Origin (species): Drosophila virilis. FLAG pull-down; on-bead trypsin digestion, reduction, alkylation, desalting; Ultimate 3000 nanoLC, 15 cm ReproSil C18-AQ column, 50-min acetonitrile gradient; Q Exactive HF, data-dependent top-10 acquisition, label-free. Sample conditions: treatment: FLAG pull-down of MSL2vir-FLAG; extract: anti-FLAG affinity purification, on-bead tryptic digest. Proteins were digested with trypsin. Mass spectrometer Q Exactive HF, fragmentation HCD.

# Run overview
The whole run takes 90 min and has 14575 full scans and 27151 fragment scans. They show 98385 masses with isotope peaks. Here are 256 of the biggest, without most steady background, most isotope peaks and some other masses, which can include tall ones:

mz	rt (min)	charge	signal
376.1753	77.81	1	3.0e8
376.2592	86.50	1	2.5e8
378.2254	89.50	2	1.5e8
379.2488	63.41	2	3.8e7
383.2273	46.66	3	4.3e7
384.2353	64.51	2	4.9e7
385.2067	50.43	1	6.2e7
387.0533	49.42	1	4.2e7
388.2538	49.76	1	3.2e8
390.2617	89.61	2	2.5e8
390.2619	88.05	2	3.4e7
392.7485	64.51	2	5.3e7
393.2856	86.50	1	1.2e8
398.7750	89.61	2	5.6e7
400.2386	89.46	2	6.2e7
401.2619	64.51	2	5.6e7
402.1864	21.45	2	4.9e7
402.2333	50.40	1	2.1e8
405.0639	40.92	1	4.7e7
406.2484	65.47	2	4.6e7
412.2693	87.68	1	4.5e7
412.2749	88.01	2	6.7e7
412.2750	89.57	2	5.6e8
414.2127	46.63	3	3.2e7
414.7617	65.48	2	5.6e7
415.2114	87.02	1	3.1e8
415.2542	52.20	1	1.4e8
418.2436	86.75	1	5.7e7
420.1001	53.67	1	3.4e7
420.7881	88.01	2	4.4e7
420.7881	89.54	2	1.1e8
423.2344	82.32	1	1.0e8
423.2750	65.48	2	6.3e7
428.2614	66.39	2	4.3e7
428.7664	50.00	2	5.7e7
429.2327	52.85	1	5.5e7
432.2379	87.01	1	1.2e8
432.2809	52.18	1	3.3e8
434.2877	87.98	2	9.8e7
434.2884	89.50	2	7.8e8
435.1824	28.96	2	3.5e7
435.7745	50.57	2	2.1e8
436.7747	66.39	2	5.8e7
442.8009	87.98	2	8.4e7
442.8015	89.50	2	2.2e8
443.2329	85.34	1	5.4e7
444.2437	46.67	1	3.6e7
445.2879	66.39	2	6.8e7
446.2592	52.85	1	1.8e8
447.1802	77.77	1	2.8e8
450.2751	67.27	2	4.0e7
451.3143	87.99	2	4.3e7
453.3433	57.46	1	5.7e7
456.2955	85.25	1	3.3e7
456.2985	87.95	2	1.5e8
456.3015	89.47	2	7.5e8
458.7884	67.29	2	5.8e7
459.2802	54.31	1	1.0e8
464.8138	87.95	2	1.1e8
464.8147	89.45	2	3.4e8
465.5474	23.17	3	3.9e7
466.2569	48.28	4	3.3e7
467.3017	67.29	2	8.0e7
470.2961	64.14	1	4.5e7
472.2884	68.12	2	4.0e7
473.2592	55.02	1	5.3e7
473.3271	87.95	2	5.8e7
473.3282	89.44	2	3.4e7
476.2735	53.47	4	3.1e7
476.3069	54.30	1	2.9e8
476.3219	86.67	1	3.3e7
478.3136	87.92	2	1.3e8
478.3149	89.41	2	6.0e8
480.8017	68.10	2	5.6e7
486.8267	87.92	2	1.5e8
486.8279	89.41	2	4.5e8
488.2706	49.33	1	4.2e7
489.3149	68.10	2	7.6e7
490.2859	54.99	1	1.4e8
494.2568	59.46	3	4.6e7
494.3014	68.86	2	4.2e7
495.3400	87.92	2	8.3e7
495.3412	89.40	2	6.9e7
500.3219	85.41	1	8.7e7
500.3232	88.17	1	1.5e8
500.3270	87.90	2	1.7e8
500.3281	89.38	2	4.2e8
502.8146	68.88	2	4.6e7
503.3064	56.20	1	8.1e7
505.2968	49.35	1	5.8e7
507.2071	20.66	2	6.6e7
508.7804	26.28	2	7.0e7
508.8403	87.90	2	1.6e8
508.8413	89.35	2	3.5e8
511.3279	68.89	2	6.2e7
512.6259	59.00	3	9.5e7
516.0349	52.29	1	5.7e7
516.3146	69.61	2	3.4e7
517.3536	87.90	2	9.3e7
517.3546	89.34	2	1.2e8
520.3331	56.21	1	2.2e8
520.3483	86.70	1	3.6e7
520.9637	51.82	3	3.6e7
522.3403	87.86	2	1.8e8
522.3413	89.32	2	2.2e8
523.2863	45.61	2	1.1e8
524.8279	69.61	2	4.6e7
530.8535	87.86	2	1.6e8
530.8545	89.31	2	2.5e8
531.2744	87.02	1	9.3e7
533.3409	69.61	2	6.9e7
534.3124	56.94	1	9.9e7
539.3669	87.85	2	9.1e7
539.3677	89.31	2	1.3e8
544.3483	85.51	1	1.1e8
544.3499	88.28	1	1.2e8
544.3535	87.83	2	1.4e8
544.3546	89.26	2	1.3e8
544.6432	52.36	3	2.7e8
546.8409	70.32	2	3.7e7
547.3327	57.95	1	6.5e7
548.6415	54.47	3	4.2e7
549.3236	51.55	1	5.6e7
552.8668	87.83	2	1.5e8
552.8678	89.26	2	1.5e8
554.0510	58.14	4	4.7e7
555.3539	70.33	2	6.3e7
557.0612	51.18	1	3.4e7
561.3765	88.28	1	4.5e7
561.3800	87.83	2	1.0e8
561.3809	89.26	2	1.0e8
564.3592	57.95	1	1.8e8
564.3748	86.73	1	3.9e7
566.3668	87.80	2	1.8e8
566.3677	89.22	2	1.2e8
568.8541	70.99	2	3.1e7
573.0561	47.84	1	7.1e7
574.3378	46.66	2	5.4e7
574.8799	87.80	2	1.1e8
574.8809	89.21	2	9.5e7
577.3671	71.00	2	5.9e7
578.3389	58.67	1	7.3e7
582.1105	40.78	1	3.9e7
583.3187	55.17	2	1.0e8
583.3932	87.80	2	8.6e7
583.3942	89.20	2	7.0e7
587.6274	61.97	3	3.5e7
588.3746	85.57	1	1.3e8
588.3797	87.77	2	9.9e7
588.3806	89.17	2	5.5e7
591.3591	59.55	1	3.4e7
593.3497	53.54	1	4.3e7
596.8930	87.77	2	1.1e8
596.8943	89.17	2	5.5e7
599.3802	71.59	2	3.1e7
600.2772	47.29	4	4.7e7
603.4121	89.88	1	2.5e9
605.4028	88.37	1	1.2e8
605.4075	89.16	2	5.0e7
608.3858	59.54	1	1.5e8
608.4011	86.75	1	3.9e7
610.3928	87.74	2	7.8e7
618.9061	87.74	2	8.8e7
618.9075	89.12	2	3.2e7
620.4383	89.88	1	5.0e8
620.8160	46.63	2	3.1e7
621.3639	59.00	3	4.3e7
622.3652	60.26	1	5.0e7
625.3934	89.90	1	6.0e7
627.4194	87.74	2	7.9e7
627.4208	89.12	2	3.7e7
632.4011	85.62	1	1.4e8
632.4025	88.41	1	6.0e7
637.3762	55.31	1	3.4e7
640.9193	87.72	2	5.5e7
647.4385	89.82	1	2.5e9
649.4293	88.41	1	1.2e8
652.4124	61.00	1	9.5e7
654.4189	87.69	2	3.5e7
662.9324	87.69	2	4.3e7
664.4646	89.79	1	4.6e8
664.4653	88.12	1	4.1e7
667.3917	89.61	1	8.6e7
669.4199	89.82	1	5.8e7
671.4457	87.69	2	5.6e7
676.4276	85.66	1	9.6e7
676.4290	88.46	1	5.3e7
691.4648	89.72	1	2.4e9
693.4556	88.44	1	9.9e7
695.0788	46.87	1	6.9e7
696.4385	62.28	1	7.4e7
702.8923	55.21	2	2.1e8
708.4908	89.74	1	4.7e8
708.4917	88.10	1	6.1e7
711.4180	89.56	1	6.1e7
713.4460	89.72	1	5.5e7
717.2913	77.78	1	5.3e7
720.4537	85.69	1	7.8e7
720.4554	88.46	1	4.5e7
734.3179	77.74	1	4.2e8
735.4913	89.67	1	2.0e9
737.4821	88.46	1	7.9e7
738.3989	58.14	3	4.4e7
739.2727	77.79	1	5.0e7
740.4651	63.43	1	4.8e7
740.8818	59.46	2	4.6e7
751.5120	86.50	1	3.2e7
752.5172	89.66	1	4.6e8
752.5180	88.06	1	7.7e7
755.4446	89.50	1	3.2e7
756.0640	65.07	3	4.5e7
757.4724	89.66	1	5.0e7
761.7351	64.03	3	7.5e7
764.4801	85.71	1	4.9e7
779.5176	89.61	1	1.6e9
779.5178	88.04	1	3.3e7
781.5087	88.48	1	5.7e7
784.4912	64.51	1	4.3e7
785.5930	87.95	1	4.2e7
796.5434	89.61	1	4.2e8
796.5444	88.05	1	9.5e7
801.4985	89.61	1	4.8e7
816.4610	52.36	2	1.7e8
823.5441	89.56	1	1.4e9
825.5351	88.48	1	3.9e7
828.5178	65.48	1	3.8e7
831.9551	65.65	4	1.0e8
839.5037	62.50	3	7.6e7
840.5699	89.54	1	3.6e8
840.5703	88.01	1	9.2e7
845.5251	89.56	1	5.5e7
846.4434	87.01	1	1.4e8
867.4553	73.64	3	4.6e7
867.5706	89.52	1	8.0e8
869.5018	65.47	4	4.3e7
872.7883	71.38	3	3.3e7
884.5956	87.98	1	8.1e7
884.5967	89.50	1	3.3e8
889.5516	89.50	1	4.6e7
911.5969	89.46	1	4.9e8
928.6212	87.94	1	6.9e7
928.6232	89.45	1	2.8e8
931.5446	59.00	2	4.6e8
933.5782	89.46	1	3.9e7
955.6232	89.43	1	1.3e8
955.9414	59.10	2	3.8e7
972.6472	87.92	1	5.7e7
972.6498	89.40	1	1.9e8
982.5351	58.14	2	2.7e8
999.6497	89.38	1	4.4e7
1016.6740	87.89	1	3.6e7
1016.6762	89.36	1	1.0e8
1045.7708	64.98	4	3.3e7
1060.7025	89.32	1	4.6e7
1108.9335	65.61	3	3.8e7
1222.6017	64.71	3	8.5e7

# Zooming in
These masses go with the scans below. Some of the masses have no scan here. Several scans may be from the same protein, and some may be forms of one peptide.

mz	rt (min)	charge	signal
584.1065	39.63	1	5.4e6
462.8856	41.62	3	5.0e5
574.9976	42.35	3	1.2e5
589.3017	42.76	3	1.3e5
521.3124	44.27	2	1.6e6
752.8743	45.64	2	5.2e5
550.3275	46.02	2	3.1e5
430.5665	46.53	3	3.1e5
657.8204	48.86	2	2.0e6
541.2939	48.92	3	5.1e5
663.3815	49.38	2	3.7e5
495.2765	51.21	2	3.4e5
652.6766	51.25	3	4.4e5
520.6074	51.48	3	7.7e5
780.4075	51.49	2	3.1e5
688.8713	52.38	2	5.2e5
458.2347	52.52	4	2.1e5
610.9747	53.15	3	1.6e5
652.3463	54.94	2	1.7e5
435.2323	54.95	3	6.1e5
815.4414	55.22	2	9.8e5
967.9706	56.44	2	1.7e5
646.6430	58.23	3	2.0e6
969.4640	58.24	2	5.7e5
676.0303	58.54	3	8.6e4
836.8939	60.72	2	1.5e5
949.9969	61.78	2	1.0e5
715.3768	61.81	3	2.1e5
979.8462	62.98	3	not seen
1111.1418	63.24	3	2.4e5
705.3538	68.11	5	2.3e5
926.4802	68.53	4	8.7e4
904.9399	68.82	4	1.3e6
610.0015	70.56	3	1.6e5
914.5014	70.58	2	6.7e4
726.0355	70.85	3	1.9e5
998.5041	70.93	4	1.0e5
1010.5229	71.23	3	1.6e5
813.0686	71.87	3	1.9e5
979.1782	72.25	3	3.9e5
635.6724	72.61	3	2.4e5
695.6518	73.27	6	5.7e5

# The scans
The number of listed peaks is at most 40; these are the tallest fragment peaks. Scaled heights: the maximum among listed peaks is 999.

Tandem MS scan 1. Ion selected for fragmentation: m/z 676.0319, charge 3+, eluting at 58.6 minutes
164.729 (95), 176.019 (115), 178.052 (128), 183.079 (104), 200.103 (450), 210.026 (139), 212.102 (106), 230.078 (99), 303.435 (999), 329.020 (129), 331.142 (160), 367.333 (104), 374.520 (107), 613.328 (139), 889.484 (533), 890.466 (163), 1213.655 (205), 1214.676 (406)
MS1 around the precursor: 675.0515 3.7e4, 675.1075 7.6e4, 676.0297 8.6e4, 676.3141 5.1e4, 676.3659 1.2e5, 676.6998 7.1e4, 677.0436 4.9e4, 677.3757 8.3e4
Match: AQMLAQGLPNIPVTDSSRK
Chance of being right: 60%
Annotation:
b2-NH3+ 183.079
b2+ 200.103
b3+ 331.142
y8+ 889.484
y11+ 1213.655

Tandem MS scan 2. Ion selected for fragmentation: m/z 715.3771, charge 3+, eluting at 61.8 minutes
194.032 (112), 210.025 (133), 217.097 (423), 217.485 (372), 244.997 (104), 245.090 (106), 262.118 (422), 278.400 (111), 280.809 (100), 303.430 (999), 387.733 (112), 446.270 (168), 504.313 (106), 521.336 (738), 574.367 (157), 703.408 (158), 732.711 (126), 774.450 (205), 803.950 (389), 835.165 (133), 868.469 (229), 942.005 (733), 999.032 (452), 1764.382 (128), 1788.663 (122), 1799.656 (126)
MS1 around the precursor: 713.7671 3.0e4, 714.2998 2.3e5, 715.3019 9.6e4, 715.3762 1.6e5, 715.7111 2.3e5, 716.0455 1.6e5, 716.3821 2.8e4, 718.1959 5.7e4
Match: FNFETGRIELYAEKVATR
Chance of being right: 90%
Annotation:
b2-NH3+ 245.090
b2+ 262.118
y7++ 387.733
y4+ 446.270
y5+ 574.367
y6+ 703.408
y7+ 774.450
y14++ 803.950
y15++ 868.469
y16++ 942.005
y17++ 999.032

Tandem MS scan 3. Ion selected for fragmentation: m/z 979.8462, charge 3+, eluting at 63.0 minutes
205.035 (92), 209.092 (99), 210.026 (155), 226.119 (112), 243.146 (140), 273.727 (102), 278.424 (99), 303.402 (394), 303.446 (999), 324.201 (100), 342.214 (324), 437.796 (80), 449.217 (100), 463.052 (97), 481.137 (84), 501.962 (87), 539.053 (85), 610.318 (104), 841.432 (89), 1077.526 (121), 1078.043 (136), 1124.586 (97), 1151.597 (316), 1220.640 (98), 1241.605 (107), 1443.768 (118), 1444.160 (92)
Match: NKVIVVEPADKHYYQPMFTLIGGGMK via the M+2 peak
Chance of being right: 60%
Annotation:
b2-NH3+ 226.119
b2+ 243.146
b3-H2O+ 324.201
b3+ 342.214
y5+ 449.217
y19++ 1077.526
y11+ 1151.597

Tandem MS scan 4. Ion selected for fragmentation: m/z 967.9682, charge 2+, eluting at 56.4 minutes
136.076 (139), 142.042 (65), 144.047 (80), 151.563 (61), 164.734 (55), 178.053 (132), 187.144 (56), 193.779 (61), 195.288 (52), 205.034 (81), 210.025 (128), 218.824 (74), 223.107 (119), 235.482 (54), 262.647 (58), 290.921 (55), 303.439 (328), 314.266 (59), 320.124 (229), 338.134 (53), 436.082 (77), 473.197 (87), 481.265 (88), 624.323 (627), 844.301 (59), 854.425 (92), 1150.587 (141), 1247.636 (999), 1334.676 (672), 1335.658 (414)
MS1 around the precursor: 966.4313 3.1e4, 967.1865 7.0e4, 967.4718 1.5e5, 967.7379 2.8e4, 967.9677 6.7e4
Match: YSSYVSPPAQSYITGASR via the M+1 peak
Chance of being right: 90%
Annotation:
imm(Y) 136.076
a2+ 223.107
b3-H2O+ 320.124
b3+ 338.134
y12++ 624.323
y11+ 1150.587
y12+ 1247.636
y13+ 1334.676

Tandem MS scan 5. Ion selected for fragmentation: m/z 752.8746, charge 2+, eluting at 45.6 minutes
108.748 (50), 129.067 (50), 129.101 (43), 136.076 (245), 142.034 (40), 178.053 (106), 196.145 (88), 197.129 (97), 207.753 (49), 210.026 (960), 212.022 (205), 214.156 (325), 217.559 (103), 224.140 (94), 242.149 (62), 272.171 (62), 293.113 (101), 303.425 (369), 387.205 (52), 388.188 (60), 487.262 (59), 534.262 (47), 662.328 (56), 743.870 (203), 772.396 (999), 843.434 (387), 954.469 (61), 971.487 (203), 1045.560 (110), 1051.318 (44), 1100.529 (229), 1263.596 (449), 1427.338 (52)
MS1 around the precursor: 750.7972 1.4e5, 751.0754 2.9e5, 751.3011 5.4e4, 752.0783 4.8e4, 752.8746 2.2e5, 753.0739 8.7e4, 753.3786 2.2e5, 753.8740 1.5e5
Match: QIYEQAPSTSQPR
Chance of being right: 99%
Annotation:
imm(Y) 136.076
a2+ 214.156
b2-H2O+ 224.140
b2+ 242.149
y2+ 272.171
int. YE 293.113
b3-H2O+ 387.205
b3-NH3+ 388.188
y4+ 487.262
b4+ 534.262
precursor-H2O++ 743.870
y7+ 772.396
y8+ 843.434
y9-NH3+ 954.469
y9+ 971.487
y10+ 1100.529
y11+ 1263.596

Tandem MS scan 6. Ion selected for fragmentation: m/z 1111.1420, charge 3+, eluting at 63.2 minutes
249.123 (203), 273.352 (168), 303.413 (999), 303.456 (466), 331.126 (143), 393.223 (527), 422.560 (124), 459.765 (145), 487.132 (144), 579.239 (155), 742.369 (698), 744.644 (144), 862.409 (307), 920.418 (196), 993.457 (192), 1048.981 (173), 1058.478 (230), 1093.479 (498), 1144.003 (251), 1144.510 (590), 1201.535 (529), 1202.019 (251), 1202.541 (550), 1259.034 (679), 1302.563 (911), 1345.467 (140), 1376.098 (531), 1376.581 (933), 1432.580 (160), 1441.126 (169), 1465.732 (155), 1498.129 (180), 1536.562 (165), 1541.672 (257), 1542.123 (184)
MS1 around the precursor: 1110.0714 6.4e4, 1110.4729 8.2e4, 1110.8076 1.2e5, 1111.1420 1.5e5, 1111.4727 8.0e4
Match: TFSNEFSDDTAEEEEDATQGVRFESDFAR via the M+2 peak
Chance of being right: 90%
Annotation:
b2+ 249.123
int. SNE 331.126
y3+ 393.223
b5+ 579.239
y13++ 742.369
y16-NH3++ 920.418
y17++ 993.457
y19++ 1093.479
y20++ 1144.003
y20++ isotope 1144.510
y21++ 1201.535
y22++ 1259.034
y23++ 1302.563
y24++ 1376.098
y13-H2O+ 1465.732

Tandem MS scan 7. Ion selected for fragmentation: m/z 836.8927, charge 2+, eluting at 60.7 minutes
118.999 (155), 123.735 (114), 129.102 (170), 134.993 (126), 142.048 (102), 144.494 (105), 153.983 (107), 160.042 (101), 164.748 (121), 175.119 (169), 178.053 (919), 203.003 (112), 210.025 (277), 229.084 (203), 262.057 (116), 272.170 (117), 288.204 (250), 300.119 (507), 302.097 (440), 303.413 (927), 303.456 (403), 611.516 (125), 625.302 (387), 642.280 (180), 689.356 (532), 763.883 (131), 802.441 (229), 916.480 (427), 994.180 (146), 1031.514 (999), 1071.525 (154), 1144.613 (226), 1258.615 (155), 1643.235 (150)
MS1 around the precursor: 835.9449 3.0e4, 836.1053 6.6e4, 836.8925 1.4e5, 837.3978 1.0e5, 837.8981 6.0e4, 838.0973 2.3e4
Match: [Acetyl]-ADADNLDNLSNAELR
Chance of being right: 99%
Annotation:
y1+ 175.119
b2+ 229.084
y2+ 288.204
b3+ 300.119
int. DAD 302.097
b6+ 642.280
y6+ 689.356
y7+ 802.441
y8+ 916.480
y9+ 1031.514
y10+ 1144.613

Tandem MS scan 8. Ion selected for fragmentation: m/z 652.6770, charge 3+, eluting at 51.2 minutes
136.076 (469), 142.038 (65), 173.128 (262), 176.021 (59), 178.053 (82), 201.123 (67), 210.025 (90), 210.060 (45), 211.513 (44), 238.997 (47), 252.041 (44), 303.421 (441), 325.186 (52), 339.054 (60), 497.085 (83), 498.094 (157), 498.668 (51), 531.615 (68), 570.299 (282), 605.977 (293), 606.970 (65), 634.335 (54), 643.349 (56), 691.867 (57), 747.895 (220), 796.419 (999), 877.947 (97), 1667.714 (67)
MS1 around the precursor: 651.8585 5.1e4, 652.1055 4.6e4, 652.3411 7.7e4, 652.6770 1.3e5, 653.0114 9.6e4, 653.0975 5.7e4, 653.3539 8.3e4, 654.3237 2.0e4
Match: SLYPNLQPTQEQQRPR via the M+1 peak
Chance of being right: 90%
Annotation:
imm(Y) 136.076
a2+ 173.128
b2+ 201.123
int. PNL 325.186
y9++ 570.299
y10++ 634.335
y12++ 747.895
y13++ 796.419
y14++ 877.947

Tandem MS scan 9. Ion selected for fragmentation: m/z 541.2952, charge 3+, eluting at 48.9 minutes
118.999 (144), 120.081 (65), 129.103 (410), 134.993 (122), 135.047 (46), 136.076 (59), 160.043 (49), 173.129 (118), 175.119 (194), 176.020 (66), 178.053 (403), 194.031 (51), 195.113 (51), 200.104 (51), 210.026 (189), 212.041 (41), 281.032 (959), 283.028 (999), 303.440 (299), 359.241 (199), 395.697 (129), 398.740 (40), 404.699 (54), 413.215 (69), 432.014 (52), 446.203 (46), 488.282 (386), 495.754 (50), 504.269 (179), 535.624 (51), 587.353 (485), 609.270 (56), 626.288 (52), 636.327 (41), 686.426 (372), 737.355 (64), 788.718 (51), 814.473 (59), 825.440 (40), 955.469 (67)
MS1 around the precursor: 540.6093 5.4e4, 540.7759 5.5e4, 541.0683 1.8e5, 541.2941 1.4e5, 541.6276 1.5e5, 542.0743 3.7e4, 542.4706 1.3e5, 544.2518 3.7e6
Match: SSDRYKAQVVEALR
Chance of being right: 99%
Annotation:
imm(Y) 136.076
y1+ 175.119
y3+ 359.241
b7-H2O++ 395.697
y7-H2O++ 398.740
b7++ 404.699
b4+ 446.203
y4+ 488.282
precursor-NH3+++ 535.624
y5+ 587.353
b5+ 609.270
y6+ 686.426
b6+ 737.355
y7+ 814.473

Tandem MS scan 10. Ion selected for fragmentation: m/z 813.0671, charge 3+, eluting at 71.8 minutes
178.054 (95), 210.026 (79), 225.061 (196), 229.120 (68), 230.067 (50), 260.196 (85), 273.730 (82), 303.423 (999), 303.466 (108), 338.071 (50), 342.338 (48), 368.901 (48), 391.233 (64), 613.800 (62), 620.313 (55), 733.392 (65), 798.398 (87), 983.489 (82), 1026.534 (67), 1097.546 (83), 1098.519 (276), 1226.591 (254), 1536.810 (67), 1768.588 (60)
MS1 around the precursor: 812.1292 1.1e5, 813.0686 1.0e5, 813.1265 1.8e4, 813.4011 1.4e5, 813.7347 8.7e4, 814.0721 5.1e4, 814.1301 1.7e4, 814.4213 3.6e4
Match: KAAPTAEELDAELDSYINDMKI
Chance of being right: 90%
Annotation:
y2+ 260.196
y3+ 391.233
b12++ 613.800
y5+ 620.313
y6+ 733.392
b8+ 798.398
y8+ 983.489
b11+ 1097.546
y9+ 1098.519
b12+ 1226.591

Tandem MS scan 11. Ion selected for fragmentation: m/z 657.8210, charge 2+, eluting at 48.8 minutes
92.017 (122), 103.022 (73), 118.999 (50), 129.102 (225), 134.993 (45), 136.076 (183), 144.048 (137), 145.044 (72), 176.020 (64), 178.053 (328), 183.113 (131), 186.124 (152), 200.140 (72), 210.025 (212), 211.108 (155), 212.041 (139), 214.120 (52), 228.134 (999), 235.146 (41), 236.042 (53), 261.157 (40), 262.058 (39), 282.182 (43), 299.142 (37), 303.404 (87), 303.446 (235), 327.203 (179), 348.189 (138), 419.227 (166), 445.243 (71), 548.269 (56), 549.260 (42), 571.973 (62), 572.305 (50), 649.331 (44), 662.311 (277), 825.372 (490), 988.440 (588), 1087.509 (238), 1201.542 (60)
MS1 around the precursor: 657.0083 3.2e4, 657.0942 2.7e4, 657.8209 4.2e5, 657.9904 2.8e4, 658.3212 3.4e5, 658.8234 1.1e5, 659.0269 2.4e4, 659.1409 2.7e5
Match: INVYYNEASGGK
Chance of being right: 99%
Annotation:
y1-H2O+ 129.102
imm(Y) 136.076
y2-H2O+ 186.124
a2+ 200.140
b2-NH3+ 211.108
int. NV 214.120
b2+ 228.134
y3+ 261.157
b3+ 327.203
y4+ 348.189
y5+ 419.227
y6+ 548.269
y7+ 662.311
y8+ 825.372
y9+ 988.440
y10+ 1087.509
y11+ 1201.542

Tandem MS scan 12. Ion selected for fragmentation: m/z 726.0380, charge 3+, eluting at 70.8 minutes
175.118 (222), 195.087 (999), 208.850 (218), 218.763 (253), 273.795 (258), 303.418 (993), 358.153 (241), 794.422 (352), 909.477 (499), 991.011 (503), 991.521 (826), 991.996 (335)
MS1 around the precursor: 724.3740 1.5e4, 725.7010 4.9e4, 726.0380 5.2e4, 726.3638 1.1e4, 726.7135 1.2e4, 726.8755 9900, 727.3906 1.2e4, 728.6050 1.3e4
Match: GHYTEGAELIDSVLEVMRR via the M+1 peak
Chance of being right: 60%
Annotation:
y1+ 175.118
b2+ 195.087
b3+ 358.153
y14++ 794.422
y16++ 909.477
y17++ 991.011
y17++ isotope 991.521
b18-H2O++ 991.996

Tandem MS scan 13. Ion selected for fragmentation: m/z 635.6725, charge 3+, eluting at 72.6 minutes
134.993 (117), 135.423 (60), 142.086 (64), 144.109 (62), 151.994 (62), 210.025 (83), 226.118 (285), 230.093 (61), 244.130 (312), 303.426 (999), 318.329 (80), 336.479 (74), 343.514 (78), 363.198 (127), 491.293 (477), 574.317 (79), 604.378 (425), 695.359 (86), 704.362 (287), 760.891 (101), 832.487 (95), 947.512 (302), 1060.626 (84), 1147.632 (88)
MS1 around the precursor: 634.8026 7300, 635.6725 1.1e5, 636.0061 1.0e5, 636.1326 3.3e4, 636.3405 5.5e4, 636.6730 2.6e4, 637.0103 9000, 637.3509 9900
Match: [Acetyl]-VDKIEMSLDDIIKSTR
Chance of being right: 98%
Annotation:
b1+ 142.086
int. DK 244.130
y3+ 363.198
y4+ 491.293
y10++ 574.317
y5+ 604.378
y12-H2O++ 695.359
y12++ 704.362
y13++ 760.891
y7+ 832.487
y8+ 947.512
y10+ 1147.632

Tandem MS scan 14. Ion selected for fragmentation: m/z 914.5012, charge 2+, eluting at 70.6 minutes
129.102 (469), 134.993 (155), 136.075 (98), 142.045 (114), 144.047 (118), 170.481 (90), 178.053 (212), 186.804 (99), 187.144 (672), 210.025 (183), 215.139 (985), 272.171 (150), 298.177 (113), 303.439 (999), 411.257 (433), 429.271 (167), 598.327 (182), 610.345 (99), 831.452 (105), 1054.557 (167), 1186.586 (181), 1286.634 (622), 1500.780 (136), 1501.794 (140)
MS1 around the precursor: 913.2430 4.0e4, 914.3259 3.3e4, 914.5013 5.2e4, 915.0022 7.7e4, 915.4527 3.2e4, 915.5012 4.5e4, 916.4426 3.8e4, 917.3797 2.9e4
Match: TLITITMDDLLNSHLK
Chance of being right: 90%
Annotation:
y1-H2O+ 129.102
a2+ 187.144
b2+ 215.139
b4-H2O+ 411.257
b4+ 429.271
y5+ 598.327
y9+ 1054.557
y11+ 1286.634
y13+ 1500.780
y13+ isotope 1501.794

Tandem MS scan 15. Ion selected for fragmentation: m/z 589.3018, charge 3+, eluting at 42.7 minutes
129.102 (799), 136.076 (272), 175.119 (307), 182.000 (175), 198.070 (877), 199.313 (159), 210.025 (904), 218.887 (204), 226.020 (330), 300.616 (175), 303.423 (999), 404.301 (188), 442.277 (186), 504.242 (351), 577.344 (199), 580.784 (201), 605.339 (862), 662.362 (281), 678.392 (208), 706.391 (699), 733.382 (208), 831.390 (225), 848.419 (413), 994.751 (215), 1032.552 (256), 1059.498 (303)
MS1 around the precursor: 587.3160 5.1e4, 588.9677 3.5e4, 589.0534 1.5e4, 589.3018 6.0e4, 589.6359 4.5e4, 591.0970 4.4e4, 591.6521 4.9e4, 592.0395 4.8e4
Match: RTIAYTPNDTKEAER via the M+1 peak
Chance of being right: 99%
Annotation:
imm(Y) 136.076
y1+ 175.119
b4+ 442.277
y4+ 504.242
a5+ 577.344
y10++ 580.784
b5+ 605.339
a6+ 678.392
b6+ 706.391
y6+ 733.382
y7-NH3+ 831.390
y7+ 848.419
y9+ 1059.498

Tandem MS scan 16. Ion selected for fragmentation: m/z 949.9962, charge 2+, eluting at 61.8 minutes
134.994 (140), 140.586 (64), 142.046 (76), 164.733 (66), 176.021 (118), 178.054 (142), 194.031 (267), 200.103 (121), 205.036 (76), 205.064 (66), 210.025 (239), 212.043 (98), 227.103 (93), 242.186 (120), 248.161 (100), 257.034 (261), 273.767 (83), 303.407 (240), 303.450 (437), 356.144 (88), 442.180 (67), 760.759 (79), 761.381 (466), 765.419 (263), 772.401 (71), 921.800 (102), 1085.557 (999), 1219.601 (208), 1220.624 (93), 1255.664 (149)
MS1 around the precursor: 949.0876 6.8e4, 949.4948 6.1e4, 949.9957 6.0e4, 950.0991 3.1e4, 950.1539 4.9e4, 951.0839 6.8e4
Match: AQMLAQGLPNIPVTDSSR via the M+1 peak
Chance of being right: 60%
Annotation:
b2+ 200.103
y7+ 761.381
y10+ 1085.557
y12+ 1255.664

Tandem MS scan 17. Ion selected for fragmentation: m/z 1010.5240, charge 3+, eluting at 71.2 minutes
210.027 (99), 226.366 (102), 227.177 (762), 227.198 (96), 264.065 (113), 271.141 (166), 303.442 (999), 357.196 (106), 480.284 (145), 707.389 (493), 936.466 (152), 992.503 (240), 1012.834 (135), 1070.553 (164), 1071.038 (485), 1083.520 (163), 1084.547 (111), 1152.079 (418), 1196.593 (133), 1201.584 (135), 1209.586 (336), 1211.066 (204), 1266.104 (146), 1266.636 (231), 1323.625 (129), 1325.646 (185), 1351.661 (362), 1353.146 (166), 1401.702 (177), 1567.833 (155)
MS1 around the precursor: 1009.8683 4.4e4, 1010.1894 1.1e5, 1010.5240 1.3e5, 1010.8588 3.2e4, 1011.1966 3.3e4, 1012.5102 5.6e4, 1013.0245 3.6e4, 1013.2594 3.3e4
Match: LIVGNLDYGVSNTDIKELFNDFGPMKK via the M+2 peak
Chance of being right: 90%
Annotation:
b2+ 227.177
int. VGN 271.141
int. PMK 357.196
b5-NH3+ 480.284
y6+ 707.389
y8+ 936.466
y17++ 992.503
y19++ 1070.553
y9+ 1083.520
y20++ 1152.079
y10+ 1196.593
y21++ 1209.586
y22++ 1266.104
y11+ 1325.646
y24++ 1351.661

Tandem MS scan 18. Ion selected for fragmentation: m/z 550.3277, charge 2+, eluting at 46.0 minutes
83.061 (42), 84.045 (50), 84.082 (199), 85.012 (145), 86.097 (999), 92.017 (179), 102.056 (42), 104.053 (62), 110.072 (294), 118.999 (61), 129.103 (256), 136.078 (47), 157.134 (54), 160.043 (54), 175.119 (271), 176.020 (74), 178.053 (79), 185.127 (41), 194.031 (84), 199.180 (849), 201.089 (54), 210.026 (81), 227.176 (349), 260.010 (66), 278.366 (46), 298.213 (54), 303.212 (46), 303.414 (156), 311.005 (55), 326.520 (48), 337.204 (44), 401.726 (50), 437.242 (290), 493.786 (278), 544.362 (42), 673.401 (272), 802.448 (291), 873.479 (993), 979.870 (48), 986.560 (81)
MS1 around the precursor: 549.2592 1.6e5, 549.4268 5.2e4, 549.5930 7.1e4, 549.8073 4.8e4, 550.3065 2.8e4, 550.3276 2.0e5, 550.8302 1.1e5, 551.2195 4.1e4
Match: LLAEEQLKR
Chance of being right: 99%
Annotation:
imm(E-H2O) 84.045
imm(K-NH3) 84.082
imm(L/I) 86.097
imm(E) 102.056
int. LA-CO 157.134
y1+ 175.119
int. LA 185.127
a2+ 199.180
int. AE 201.089
b2+ 227.176
b3+ 298.213
y2+ 303.212
y5++ 337.204
y6++ 401.726
y7++ 437.242
y8++ 493.786
y4+ 544.362
y5+ 673.401
y6+ 802.448
y7+ 873.479
y8+ 986.560

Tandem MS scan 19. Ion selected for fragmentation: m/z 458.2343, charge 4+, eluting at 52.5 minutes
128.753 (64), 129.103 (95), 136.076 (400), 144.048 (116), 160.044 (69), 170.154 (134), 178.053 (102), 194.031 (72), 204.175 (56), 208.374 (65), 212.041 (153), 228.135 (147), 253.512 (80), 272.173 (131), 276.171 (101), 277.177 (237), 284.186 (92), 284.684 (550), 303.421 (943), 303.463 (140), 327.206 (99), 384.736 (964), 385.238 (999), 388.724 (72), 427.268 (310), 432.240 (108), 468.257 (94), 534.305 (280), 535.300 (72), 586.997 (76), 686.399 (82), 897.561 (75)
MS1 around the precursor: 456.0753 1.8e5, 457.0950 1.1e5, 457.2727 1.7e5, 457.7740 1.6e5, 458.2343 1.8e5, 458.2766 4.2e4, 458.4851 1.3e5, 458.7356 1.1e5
Match: INVYYNEASGGKYVPR
Chance of being right: 90%
Annotation:
imm(Y) 136.076
b2+ 228.135
y2+ 272.173
b3+ 327.206
y7++ 388.724
y8++ 432.240
y4+ 534.305

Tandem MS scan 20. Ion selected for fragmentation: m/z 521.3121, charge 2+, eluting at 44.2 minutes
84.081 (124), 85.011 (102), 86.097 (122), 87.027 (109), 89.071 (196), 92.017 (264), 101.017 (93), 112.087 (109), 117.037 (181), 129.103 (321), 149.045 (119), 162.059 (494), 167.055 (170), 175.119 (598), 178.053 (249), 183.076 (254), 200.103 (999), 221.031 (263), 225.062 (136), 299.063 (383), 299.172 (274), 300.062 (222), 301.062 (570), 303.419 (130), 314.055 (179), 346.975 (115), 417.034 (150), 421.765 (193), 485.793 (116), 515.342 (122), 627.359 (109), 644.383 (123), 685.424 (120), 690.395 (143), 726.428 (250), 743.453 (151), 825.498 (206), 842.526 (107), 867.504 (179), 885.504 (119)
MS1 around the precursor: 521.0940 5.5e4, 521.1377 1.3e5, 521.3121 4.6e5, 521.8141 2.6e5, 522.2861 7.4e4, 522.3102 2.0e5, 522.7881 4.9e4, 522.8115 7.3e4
Match: AQVVEALRR
Chance of being right: 99%
Annotation:
imm(L/I) 86.097
imm(R-NH3) 112.087
y1+ 175.119
b2-NH3+ 183.076
b2+ 200.103
b3+ 299.172
y7++ 421.765
y8++ 485.793
y4+ 515.342
y5-NH3+ 627.359
y5+ 644.383
y6-NH3+ 726.428
y6+ 743.453
y7-NH3+ 825.498
y7+ 842.526
b8+ 867.504

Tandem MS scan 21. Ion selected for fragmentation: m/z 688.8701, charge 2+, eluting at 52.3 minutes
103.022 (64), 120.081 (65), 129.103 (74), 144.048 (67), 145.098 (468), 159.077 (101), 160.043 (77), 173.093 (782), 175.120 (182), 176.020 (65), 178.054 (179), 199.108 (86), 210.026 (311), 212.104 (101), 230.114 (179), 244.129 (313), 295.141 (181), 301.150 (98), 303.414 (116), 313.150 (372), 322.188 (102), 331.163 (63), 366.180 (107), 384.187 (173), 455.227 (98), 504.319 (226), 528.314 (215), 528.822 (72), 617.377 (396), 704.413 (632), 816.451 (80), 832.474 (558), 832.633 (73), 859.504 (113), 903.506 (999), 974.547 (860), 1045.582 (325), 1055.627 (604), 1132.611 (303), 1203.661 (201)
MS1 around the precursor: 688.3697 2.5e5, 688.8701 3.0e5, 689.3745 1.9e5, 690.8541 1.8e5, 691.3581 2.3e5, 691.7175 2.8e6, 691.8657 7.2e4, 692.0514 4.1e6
Match: TAASAAAQSPVVFR via the M+1 peak
Chance of being right: 99%
Annotation:
imm(F) 120.081
a2+ 145.098
int. AS 159.077
b2+ 173.093
y1+ 175.120
int. AAS-H2O 212.104
int. AAS 230.114
b3+ 244.129
int. AASA 301.150
b4-H2O+ 313.150
y2+ 322.188
b4+ 331.163
b5-H2O+ 384.187
b6-H2O+ 455.227
y5+ 617.377
y6+ 704.413
y7+ 832.474
y8+ 903.506
y9+ 974.547
y10+ 1045.582
y11+ 1132.611
y12+ 1203.661

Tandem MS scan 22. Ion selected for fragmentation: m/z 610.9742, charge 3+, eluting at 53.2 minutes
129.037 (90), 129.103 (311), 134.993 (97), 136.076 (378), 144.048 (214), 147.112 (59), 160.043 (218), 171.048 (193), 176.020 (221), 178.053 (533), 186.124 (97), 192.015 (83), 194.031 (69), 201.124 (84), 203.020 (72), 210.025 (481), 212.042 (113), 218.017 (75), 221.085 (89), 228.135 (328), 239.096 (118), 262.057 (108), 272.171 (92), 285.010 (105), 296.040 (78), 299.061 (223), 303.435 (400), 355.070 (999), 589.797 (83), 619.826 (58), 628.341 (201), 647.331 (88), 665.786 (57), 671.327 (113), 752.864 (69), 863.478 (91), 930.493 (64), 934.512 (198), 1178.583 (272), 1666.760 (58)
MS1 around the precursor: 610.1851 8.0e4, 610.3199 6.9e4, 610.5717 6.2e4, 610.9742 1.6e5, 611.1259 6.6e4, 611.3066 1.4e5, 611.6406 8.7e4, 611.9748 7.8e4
Match: INVYYN[Deamidated]EASGGKYVPR
Chance of being right: 98%
Annotation:
imm(Y) 136.076
y3++ 186.124
b2+ 228.135
y2+ 272.171
y11++ 589.797
y12++ 671.327
y13++ 752.864
y8+ 863.478
y9+ 934.512
y11+ 1178.583

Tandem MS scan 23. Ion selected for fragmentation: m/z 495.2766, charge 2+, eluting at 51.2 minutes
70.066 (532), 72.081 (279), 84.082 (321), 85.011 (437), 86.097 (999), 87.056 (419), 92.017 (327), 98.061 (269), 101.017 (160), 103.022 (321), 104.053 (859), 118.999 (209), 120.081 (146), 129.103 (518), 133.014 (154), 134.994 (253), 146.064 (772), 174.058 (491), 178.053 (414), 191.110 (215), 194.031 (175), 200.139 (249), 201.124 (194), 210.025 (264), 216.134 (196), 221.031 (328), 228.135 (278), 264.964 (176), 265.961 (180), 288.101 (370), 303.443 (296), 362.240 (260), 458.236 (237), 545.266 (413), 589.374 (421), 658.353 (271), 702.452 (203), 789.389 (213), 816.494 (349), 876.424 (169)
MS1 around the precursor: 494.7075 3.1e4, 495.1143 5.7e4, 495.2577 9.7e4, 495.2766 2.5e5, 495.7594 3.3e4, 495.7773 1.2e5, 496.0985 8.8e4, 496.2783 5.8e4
Match: [Acetyl]-MNLNISKK
Chance of being right: 99%
Annotation:
imm(K-NH3) 84.082
imm(L/I) 86.097
imm(N) 87.056
imm(M) 104.053
y1-H2O+ 129.103
a1+ 146.064
b1+ 174.058
b2+ 288.101
y3+ 362.240
y6+ 702.452
y7+ 816.494

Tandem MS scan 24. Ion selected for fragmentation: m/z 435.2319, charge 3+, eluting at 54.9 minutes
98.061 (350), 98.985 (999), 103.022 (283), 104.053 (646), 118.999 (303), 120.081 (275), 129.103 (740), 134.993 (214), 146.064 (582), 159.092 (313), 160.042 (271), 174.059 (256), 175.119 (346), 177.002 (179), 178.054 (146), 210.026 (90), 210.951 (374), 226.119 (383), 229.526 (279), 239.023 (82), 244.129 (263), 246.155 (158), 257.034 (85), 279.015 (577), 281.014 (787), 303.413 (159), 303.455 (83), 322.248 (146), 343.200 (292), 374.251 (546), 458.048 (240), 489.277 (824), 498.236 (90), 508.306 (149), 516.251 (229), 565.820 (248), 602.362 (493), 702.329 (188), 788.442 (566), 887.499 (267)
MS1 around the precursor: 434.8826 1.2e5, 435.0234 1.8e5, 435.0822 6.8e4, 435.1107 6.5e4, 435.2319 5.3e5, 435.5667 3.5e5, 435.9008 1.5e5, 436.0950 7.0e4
Match: [Acetyl]-MDKVWIDKAR
Chance of being right: 99%
Annotation:
imm(M) 104.053
a1+ 146.064
imm(W) 159.092
b1+ 174.059
y1+ 175.119
int. DK 244.129
y2+ 246.155
int. DKV 343.200
y3+ 374.251
y4+ 489.277
b4-H2O+ 498.236
y8++ 508.306
b4+ 516.251
y9++ 565.820
y5+ 602.362
b5+ 702.329
y6+ 788.442

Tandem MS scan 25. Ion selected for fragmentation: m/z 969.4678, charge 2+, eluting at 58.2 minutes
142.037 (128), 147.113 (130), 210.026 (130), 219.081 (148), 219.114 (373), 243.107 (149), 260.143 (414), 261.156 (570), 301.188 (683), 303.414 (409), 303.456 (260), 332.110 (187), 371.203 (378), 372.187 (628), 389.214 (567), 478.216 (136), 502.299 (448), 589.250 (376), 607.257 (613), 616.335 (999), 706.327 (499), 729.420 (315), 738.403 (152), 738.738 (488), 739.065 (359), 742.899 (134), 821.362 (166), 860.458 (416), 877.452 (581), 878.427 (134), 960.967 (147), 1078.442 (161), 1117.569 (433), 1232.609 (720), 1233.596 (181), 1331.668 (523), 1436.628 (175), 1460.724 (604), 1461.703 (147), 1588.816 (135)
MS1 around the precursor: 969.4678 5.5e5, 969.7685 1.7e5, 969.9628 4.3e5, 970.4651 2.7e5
Match: MSMKEVDEQMLNIQNK
Chance of being right: 90%
Annotation:
y1+ 147.113
b2+ 219.081
int. QN 243.107
int. MK 260.143
y2+ 261.156
b3-H2O+ 332.110
y3-H2O+ 371.203
y3-NH3+ 372.187
y3+ 389.214
b4+ 478.216
y4+ 502.299
b5-H2O+ 589.250
b5+ 607.257
y5+ 616.335
b6+ 706.327
y6+ 729.420
b7+ 821.362
y7+ 860.458
b9+ 1078.442
y9+ 1117.569
y10+ 1232.609
y11+ 1331.668
b12+ 1436.628
y12+ 1460.724
y13+ 1588.816

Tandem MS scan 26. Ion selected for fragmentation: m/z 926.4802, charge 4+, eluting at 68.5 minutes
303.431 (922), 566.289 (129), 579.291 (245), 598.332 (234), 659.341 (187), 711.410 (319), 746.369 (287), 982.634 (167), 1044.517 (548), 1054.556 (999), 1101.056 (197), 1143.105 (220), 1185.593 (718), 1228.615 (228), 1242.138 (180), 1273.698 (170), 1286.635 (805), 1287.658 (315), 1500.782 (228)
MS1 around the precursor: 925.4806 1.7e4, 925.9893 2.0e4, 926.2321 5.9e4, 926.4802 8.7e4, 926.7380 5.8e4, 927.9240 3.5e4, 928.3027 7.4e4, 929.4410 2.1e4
Match: SSDKLQSPSNLASTNTNKTLITITMDDLLNSHLK via the M+2 peak
Chance of being right: 55%
Next best: SSDKLQSPSNLASTNTN[Deamidated]KTLITITMDDLLNSHLK via the M+1 peak (15%); SSDKLQSPSNLASTN[Deamidated]TNKTLITITMDDLLNSHLK via the M+1 peak (15%)
Either deamidation, or the instrument picked a heavier isotope.
Annotation (top candidate):
b11++ 579.291
y5+ 598.332
b6+ 659.341
y6+ 711.410
b7+ 746.369
b20++ 1044.517
y9+ 1054.556
b21++ 1101.056
y20++ 1143.105
y10+ 1185.593
b12+ 1228.615
y11+ 1286.635
y13+ 1500.782

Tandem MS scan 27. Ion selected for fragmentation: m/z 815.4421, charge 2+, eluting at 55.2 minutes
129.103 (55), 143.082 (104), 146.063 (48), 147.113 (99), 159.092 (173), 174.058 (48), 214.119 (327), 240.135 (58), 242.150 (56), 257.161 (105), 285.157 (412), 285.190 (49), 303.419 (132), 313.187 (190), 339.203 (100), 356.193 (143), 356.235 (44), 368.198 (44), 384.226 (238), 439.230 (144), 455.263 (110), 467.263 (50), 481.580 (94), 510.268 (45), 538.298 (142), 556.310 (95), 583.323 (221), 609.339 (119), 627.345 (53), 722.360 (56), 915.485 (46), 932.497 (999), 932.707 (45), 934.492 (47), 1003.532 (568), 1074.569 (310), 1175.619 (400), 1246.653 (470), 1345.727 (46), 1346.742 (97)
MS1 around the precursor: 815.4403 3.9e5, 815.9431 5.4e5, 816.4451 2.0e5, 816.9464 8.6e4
Match: AAAAVATAAPLGASGFQR
Chance of being right: 99%
Annotation:
b2+ 143.082
b3+ 214.119
int. AAP 240.135
int. AAV 242.150
a4+ 257.161
b4+ 285.157
int. AAAV 313.187
int. APLG 339.203
b5+ 384.226
b6+ 455.263
b7-H2O+ 538.298
b7+ 556.310
b8-H2O+ 609.339
b8+ 627.345
y7+ 722.360
y9+ 932.497
y10+ 1003.532
y11+ 1074.569
y12+ 1175.619
y13+ 1246.653
y14+ 1345.727

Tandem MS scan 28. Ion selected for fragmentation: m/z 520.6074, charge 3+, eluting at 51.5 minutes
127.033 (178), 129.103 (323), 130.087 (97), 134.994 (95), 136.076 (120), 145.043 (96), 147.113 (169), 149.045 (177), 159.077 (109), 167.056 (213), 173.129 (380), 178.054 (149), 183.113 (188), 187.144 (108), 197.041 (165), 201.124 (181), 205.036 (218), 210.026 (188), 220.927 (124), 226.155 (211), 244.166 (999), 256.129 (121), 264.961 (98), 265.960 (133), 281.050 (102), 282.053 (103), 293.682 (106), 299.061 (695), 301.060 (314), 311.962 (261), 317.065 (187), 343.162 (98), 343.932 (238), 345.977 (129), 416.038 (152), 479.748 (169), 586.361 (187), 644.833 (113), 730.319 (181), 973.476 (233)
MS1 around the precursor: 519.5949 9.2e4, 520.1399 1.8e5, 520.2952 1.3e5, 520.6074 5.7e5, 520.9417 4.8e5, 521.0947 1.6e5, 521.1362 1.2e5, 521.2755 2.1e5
Match: LSATTINTHDYVPK
Chance of being right: 90%
Annotation:
y1-H2O+ 129.103
y1-NH3+ 130.087
imm(Y) 136.076
y1+ 147.113
a2+ 173.129
b2-H2O+ 183.113
b2+ 201.124
y2-H2O+ 226.155
y2+ 244.166
y11++ 644.833
y8+ 973.476

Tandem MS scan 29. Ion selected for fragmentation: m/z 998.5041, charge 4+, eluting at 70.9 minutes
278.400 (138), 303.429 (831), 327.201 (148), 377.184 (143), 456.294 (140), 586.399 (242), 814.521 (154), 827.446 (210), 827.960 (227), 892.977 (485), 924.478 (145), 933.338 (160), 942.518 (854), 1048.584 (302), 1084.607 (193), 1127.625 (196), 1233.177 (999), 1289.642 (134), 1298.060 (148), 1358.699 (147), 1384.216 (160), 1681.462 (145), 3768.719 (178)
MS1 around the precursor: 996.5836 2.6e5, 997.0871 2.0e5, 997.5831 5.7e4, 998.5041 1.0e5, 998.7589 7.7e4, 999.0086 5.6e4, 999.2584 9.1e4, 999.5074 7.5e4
Match: TQFMMLWDGLSTNPNSAVIVMGATNRPQDLDKAIVR via the M+1 peak
Chance of being right: 50%
Next best: TQFMMLWDGLSTN[Deamidated]PNSAVIVMGATNRPQDLDKAIVR (35%)
Either deamidation, or the instrument picked a heavier isotope.
Annotation (top candidate):
b3+ 377.184
y5+ 586.399
y7+ 814.521
y15++ 827.446
y16++ 892.977
y17++ 942.518
y19++ 1048.584
y21++ 1127.625
y23++ 1233.177
y26++ 1384.216

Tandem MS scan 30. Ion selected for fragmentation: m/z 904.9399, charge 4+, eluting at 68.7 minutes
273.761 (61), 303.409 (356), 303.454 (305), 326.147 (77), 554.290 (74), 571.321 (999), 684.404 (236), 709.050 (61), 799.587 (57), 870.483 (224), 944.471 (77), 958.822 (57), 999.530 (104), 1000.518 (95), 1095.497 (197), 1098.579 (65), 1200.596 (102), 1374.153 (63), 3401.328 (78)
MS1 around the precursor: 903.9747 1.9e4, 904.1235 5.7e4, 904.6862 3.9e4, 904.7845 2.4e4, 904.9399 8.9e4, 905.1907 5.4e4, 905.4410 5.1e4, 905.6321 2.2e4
Match: MSMKEVDEQMLNIQNKNSSYFVEWIPNNVK via the M+1 peak
Chance of being right: 55%
Annotation:
int. PNN 326.147
y5-NH3+ 554.290
y5+ 571.321
y6+ 684.404
y7+ 870.483
y8+ 999.530
b19-H2O++ 1095.497

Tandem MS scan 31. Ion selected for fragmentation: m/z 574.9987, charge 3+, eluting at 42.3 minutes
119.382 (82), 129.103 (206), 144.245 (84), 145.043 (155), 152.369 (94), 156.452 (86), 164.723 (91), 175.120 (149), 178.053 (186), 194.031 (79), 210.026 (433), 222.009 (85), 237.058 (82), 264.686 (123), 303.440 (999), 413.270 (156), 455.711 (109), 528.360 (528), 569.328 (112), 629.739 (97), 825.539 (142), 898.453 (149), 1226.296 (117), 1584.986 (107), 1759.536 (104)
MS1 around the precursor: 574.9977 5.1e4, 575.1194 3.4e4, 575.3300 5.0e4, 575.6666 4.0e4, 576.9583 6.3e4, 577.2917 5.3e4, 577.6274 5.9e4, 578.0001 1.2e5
Match: KPETIAEEPTVPKKR
Chance of being right: 90%
Annotation:
y1+ 175.120
y4++ 264.686
y7++ 413.270
y4+ 528.360
b5+ 569.328
y7+ 825.539
b8+ 898.453

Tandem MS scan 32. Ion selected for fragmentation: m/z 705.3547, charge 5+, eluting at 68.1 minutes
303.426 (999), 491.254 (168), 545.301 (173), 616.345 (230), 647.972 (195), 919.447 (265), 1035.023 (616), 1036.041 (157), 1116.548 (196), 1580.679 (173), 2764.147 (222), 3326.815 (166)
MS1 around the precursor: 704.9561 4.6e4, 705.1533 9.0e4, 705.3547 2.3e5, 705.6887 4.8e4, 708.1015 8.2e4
Match: KKATVEDFPLC[Carbamidomethyl]VHLVSDEYEQLSSEALEAGR via the M+2 peak
Chance of being right: 60%
Annotation:
y5+ 545.301
y6+ 616.345
y9+ 919.447
b18++ 1035.023
b19++ 1116.548

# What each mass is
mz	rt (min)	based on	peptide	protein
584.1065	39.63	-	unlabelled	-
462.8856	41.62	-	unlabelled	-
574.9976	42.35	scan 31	KPETIAEEPTVPKKR	LEM domain-containing protein (B4LNL8)
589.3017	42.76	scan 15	RTIAYTPNDTKEAER via the M+1 peak	LEM domain-containing protein (B4LNL8)
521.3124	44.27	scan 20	AQVVEALRR	Large ribosomal subunit protein uL16 (B4MCB4)
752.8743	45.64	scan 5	QIYEQAPSTSQPR	LEM domain-containing protein (B4LNL8)
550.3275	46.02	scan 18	LLAEEQLKR	Uncharacterized protein, isoform A (B4M8G5)
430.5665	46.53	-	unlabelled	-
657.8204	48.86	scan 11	INVYYNEASGGK	Tubulin beta chain (B4LNW8)
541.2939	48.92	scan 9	SSDRYKAQVVEALR	Large ribosomal subunit protein uL16 (B4MCB4)
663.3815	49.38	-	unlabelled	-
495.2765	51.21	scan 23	[Acetyl]-MNLNISKK	Dvir\RpS3
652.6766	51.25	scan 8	SLYPNLQPTQEQQRPR via the M+1 peak	LEM domain-containing protein (B4LNL8)
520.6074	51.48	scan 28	LSATTINTHDYVPK	LEM domain-containing protein (B4LNL8)
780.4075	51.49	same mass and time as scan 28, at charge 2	LSATTINTHDYVPK	LEM domain-containing protein (B4LNL8)
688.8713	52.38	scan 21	TAASAAAQSPVVFR via the M+1 peak	Sulfide:quinone oxidoreductase, mitochondrial (B4LBP6)
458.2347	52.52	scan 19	INVYYNEASGGKYVPR	Tubulin beta chain (B4LNW8)
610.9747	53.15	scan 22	INVYYN[Deamidated]EASGGKYVPR	Tubulin beta chain (B4LNW8)
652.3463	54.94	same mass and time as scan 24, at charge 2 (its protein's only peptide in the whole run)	[Acetyl]-MDKVWIDKAR	Uncharacterized protein, isoform A (A0A0Q9WBG6) (rests on one peptide)
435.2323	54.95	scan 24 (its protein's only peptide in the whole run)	[Acetyl]-MDKVWIDKAR	Uncharacterized protein, isoform A (A0A0Q9WBG6) (rests on one peptide)
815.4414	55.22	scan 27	AAAAVATAAPLGASGFQR	LEM domain-containing protein (B4LNL8)
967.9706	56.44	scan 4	YSSYVSPPAQSYITGASR via the M+1 peak	LEM domain-containing protein (B4LNL8)
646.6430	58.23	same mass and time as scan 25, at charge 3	MSMKEVDEQMLNIQNK	Tubulin beta chain (B4LNW8)
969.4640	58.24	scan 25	MSMKEVDEQMLNIQNK	Tubulin beta chain (B4LNW8)
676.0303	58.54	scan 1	AQMLAQGLPNIPVTDSSRK (uncertain)	LEM domain-containing protein (B4LNL8), if the peptide is right
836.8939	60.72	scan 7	[Acetyl]-ADADNLDNLSNAELR	LEM domain-containing protein (B4LNL8)
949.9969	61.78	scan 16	AQMLAQGLPNIPVTDSSR via the M+1 peak (uncertain)	LEM domain-containing protein (B4LNL8), if the peptide is right
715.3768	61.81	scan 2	FNFETGRIELYAEKVATR	Dvir\RpS3
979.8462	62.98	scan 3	NKVIVVEPADKHYYQPMFTLIGGGMK via the M+2 peak (uncertain)	Sulfide:quinone oxidoreductase, mitochondrial (B4LBP6), if the peptide is right
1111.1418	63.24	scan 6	TFSNEFSDDTAEEEEDATQGVRFESDFAR via the M+2 peak	LEM domain-containing protein (B4LNL8)
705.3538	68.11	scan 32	KKATVEDFPLC[Carbamidomethyl]VHLVSDEYEQLSSEALEAGR via the M+2 peak (uncertain)	Large ribosomal subunit protein uL16 (B4MCB4), if the peptide is right
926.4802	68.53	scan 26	SSDKLQSPSNLASTNTNKTLITITMDDLLNSHLK via the M+2 peak (uncertain)	Uncharacterized protein, isoform A (B4M8G5)
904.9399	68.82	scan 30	MSMKEVDEQMLNIQNKNSSYFVEWIPNNVK via the M+1 peak (uncertain)	Tubulin beta chain (B4LNW8), if the peptide is right
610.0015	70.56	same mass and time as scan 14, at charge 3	TLITITMDDLLNSHLK	Uncharacterized protein, isoform A (B4M8G5)
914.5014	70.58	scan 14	TLITITMDDLLNSHLK	Uncharacterized protein, isoform A (B4M8G5)
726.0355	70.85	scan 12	GHYTEGAELIDSVLEVMRR via the M+1 peak (uncertain)	a variant or close relative of Tubulin beta chain (B4LNW8), if the peptide is right
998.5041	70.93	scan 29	TQFMMLWDGLSTNPNSAVIVMGATNRPQDLDKAIVR via the M+1 peak (uncertain)	Uncharacterized protein, isoform A (B4M8G5)
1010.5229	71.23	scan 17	LIVGNLDYGVSNTDIKELFNDFGPMKK via the M+2 peak	RRM domain-containing protein (B4LZC6)
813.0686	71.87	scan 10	KAAPTAEELDAELDSYINDMKI	RRM domain-containing protein (B4LZC6)
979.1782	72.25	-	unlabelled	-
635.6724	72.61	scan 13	[Acetyl]-VDKIEMSLDDIIKSTR	RRM domain-containing protein (B4LZC6)
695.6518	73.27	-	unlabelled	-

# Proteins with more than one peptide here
- Scans 2 and 23: 2 peptides of 40S ribosomal protein S3 (Dvir\RpS3, B4M0Q7). These scans cover residues 3-10 and 79-96 of its 246 residues.
- Scans 4, 5, 6, 7, 8, 15, 27, 28 and 31: 9 peptides of LEM domain-containing protein (Dvir\GJ22457, B4LNL8). These scans cover residues 2-16, 91-105, 157-171, 218-260, 281-316 and 321-349 of its 427 residues. Scans 1 and 16 may belong here too.
- Scans 9 and 20: 2 peptides of Large ribosomal subunit protein uL16 (Dvir\GJ11194, B4MCB4). These scans cover residues 140-154 of its 218 residues. Scan 32 may belong here too.
- Scans 10, 13 and 17: 3 peptides of RRM domain-containing protein (Dvir\GJ22697, B4LZC6). These scans cover residues 2-17, 118-144 and 253-274 of its 274 residues.
- Scans 11, 19, 22 and 25: 3 peptides of Tubulin beta chain (Dvir\GJ20466, B4LNW8). These scans cover residues 47-62 and 321-336 of its 447 residues. Scans 12 and 30 may belong here too.
- Scans 14, 18, 26 and 29: 4 peptides of Uncharacterized protein, isoform A (Dvir\GJ18117, B4M8G5). These scans cover residues 53-61, 220-255 and 323-356 of its 376 residues.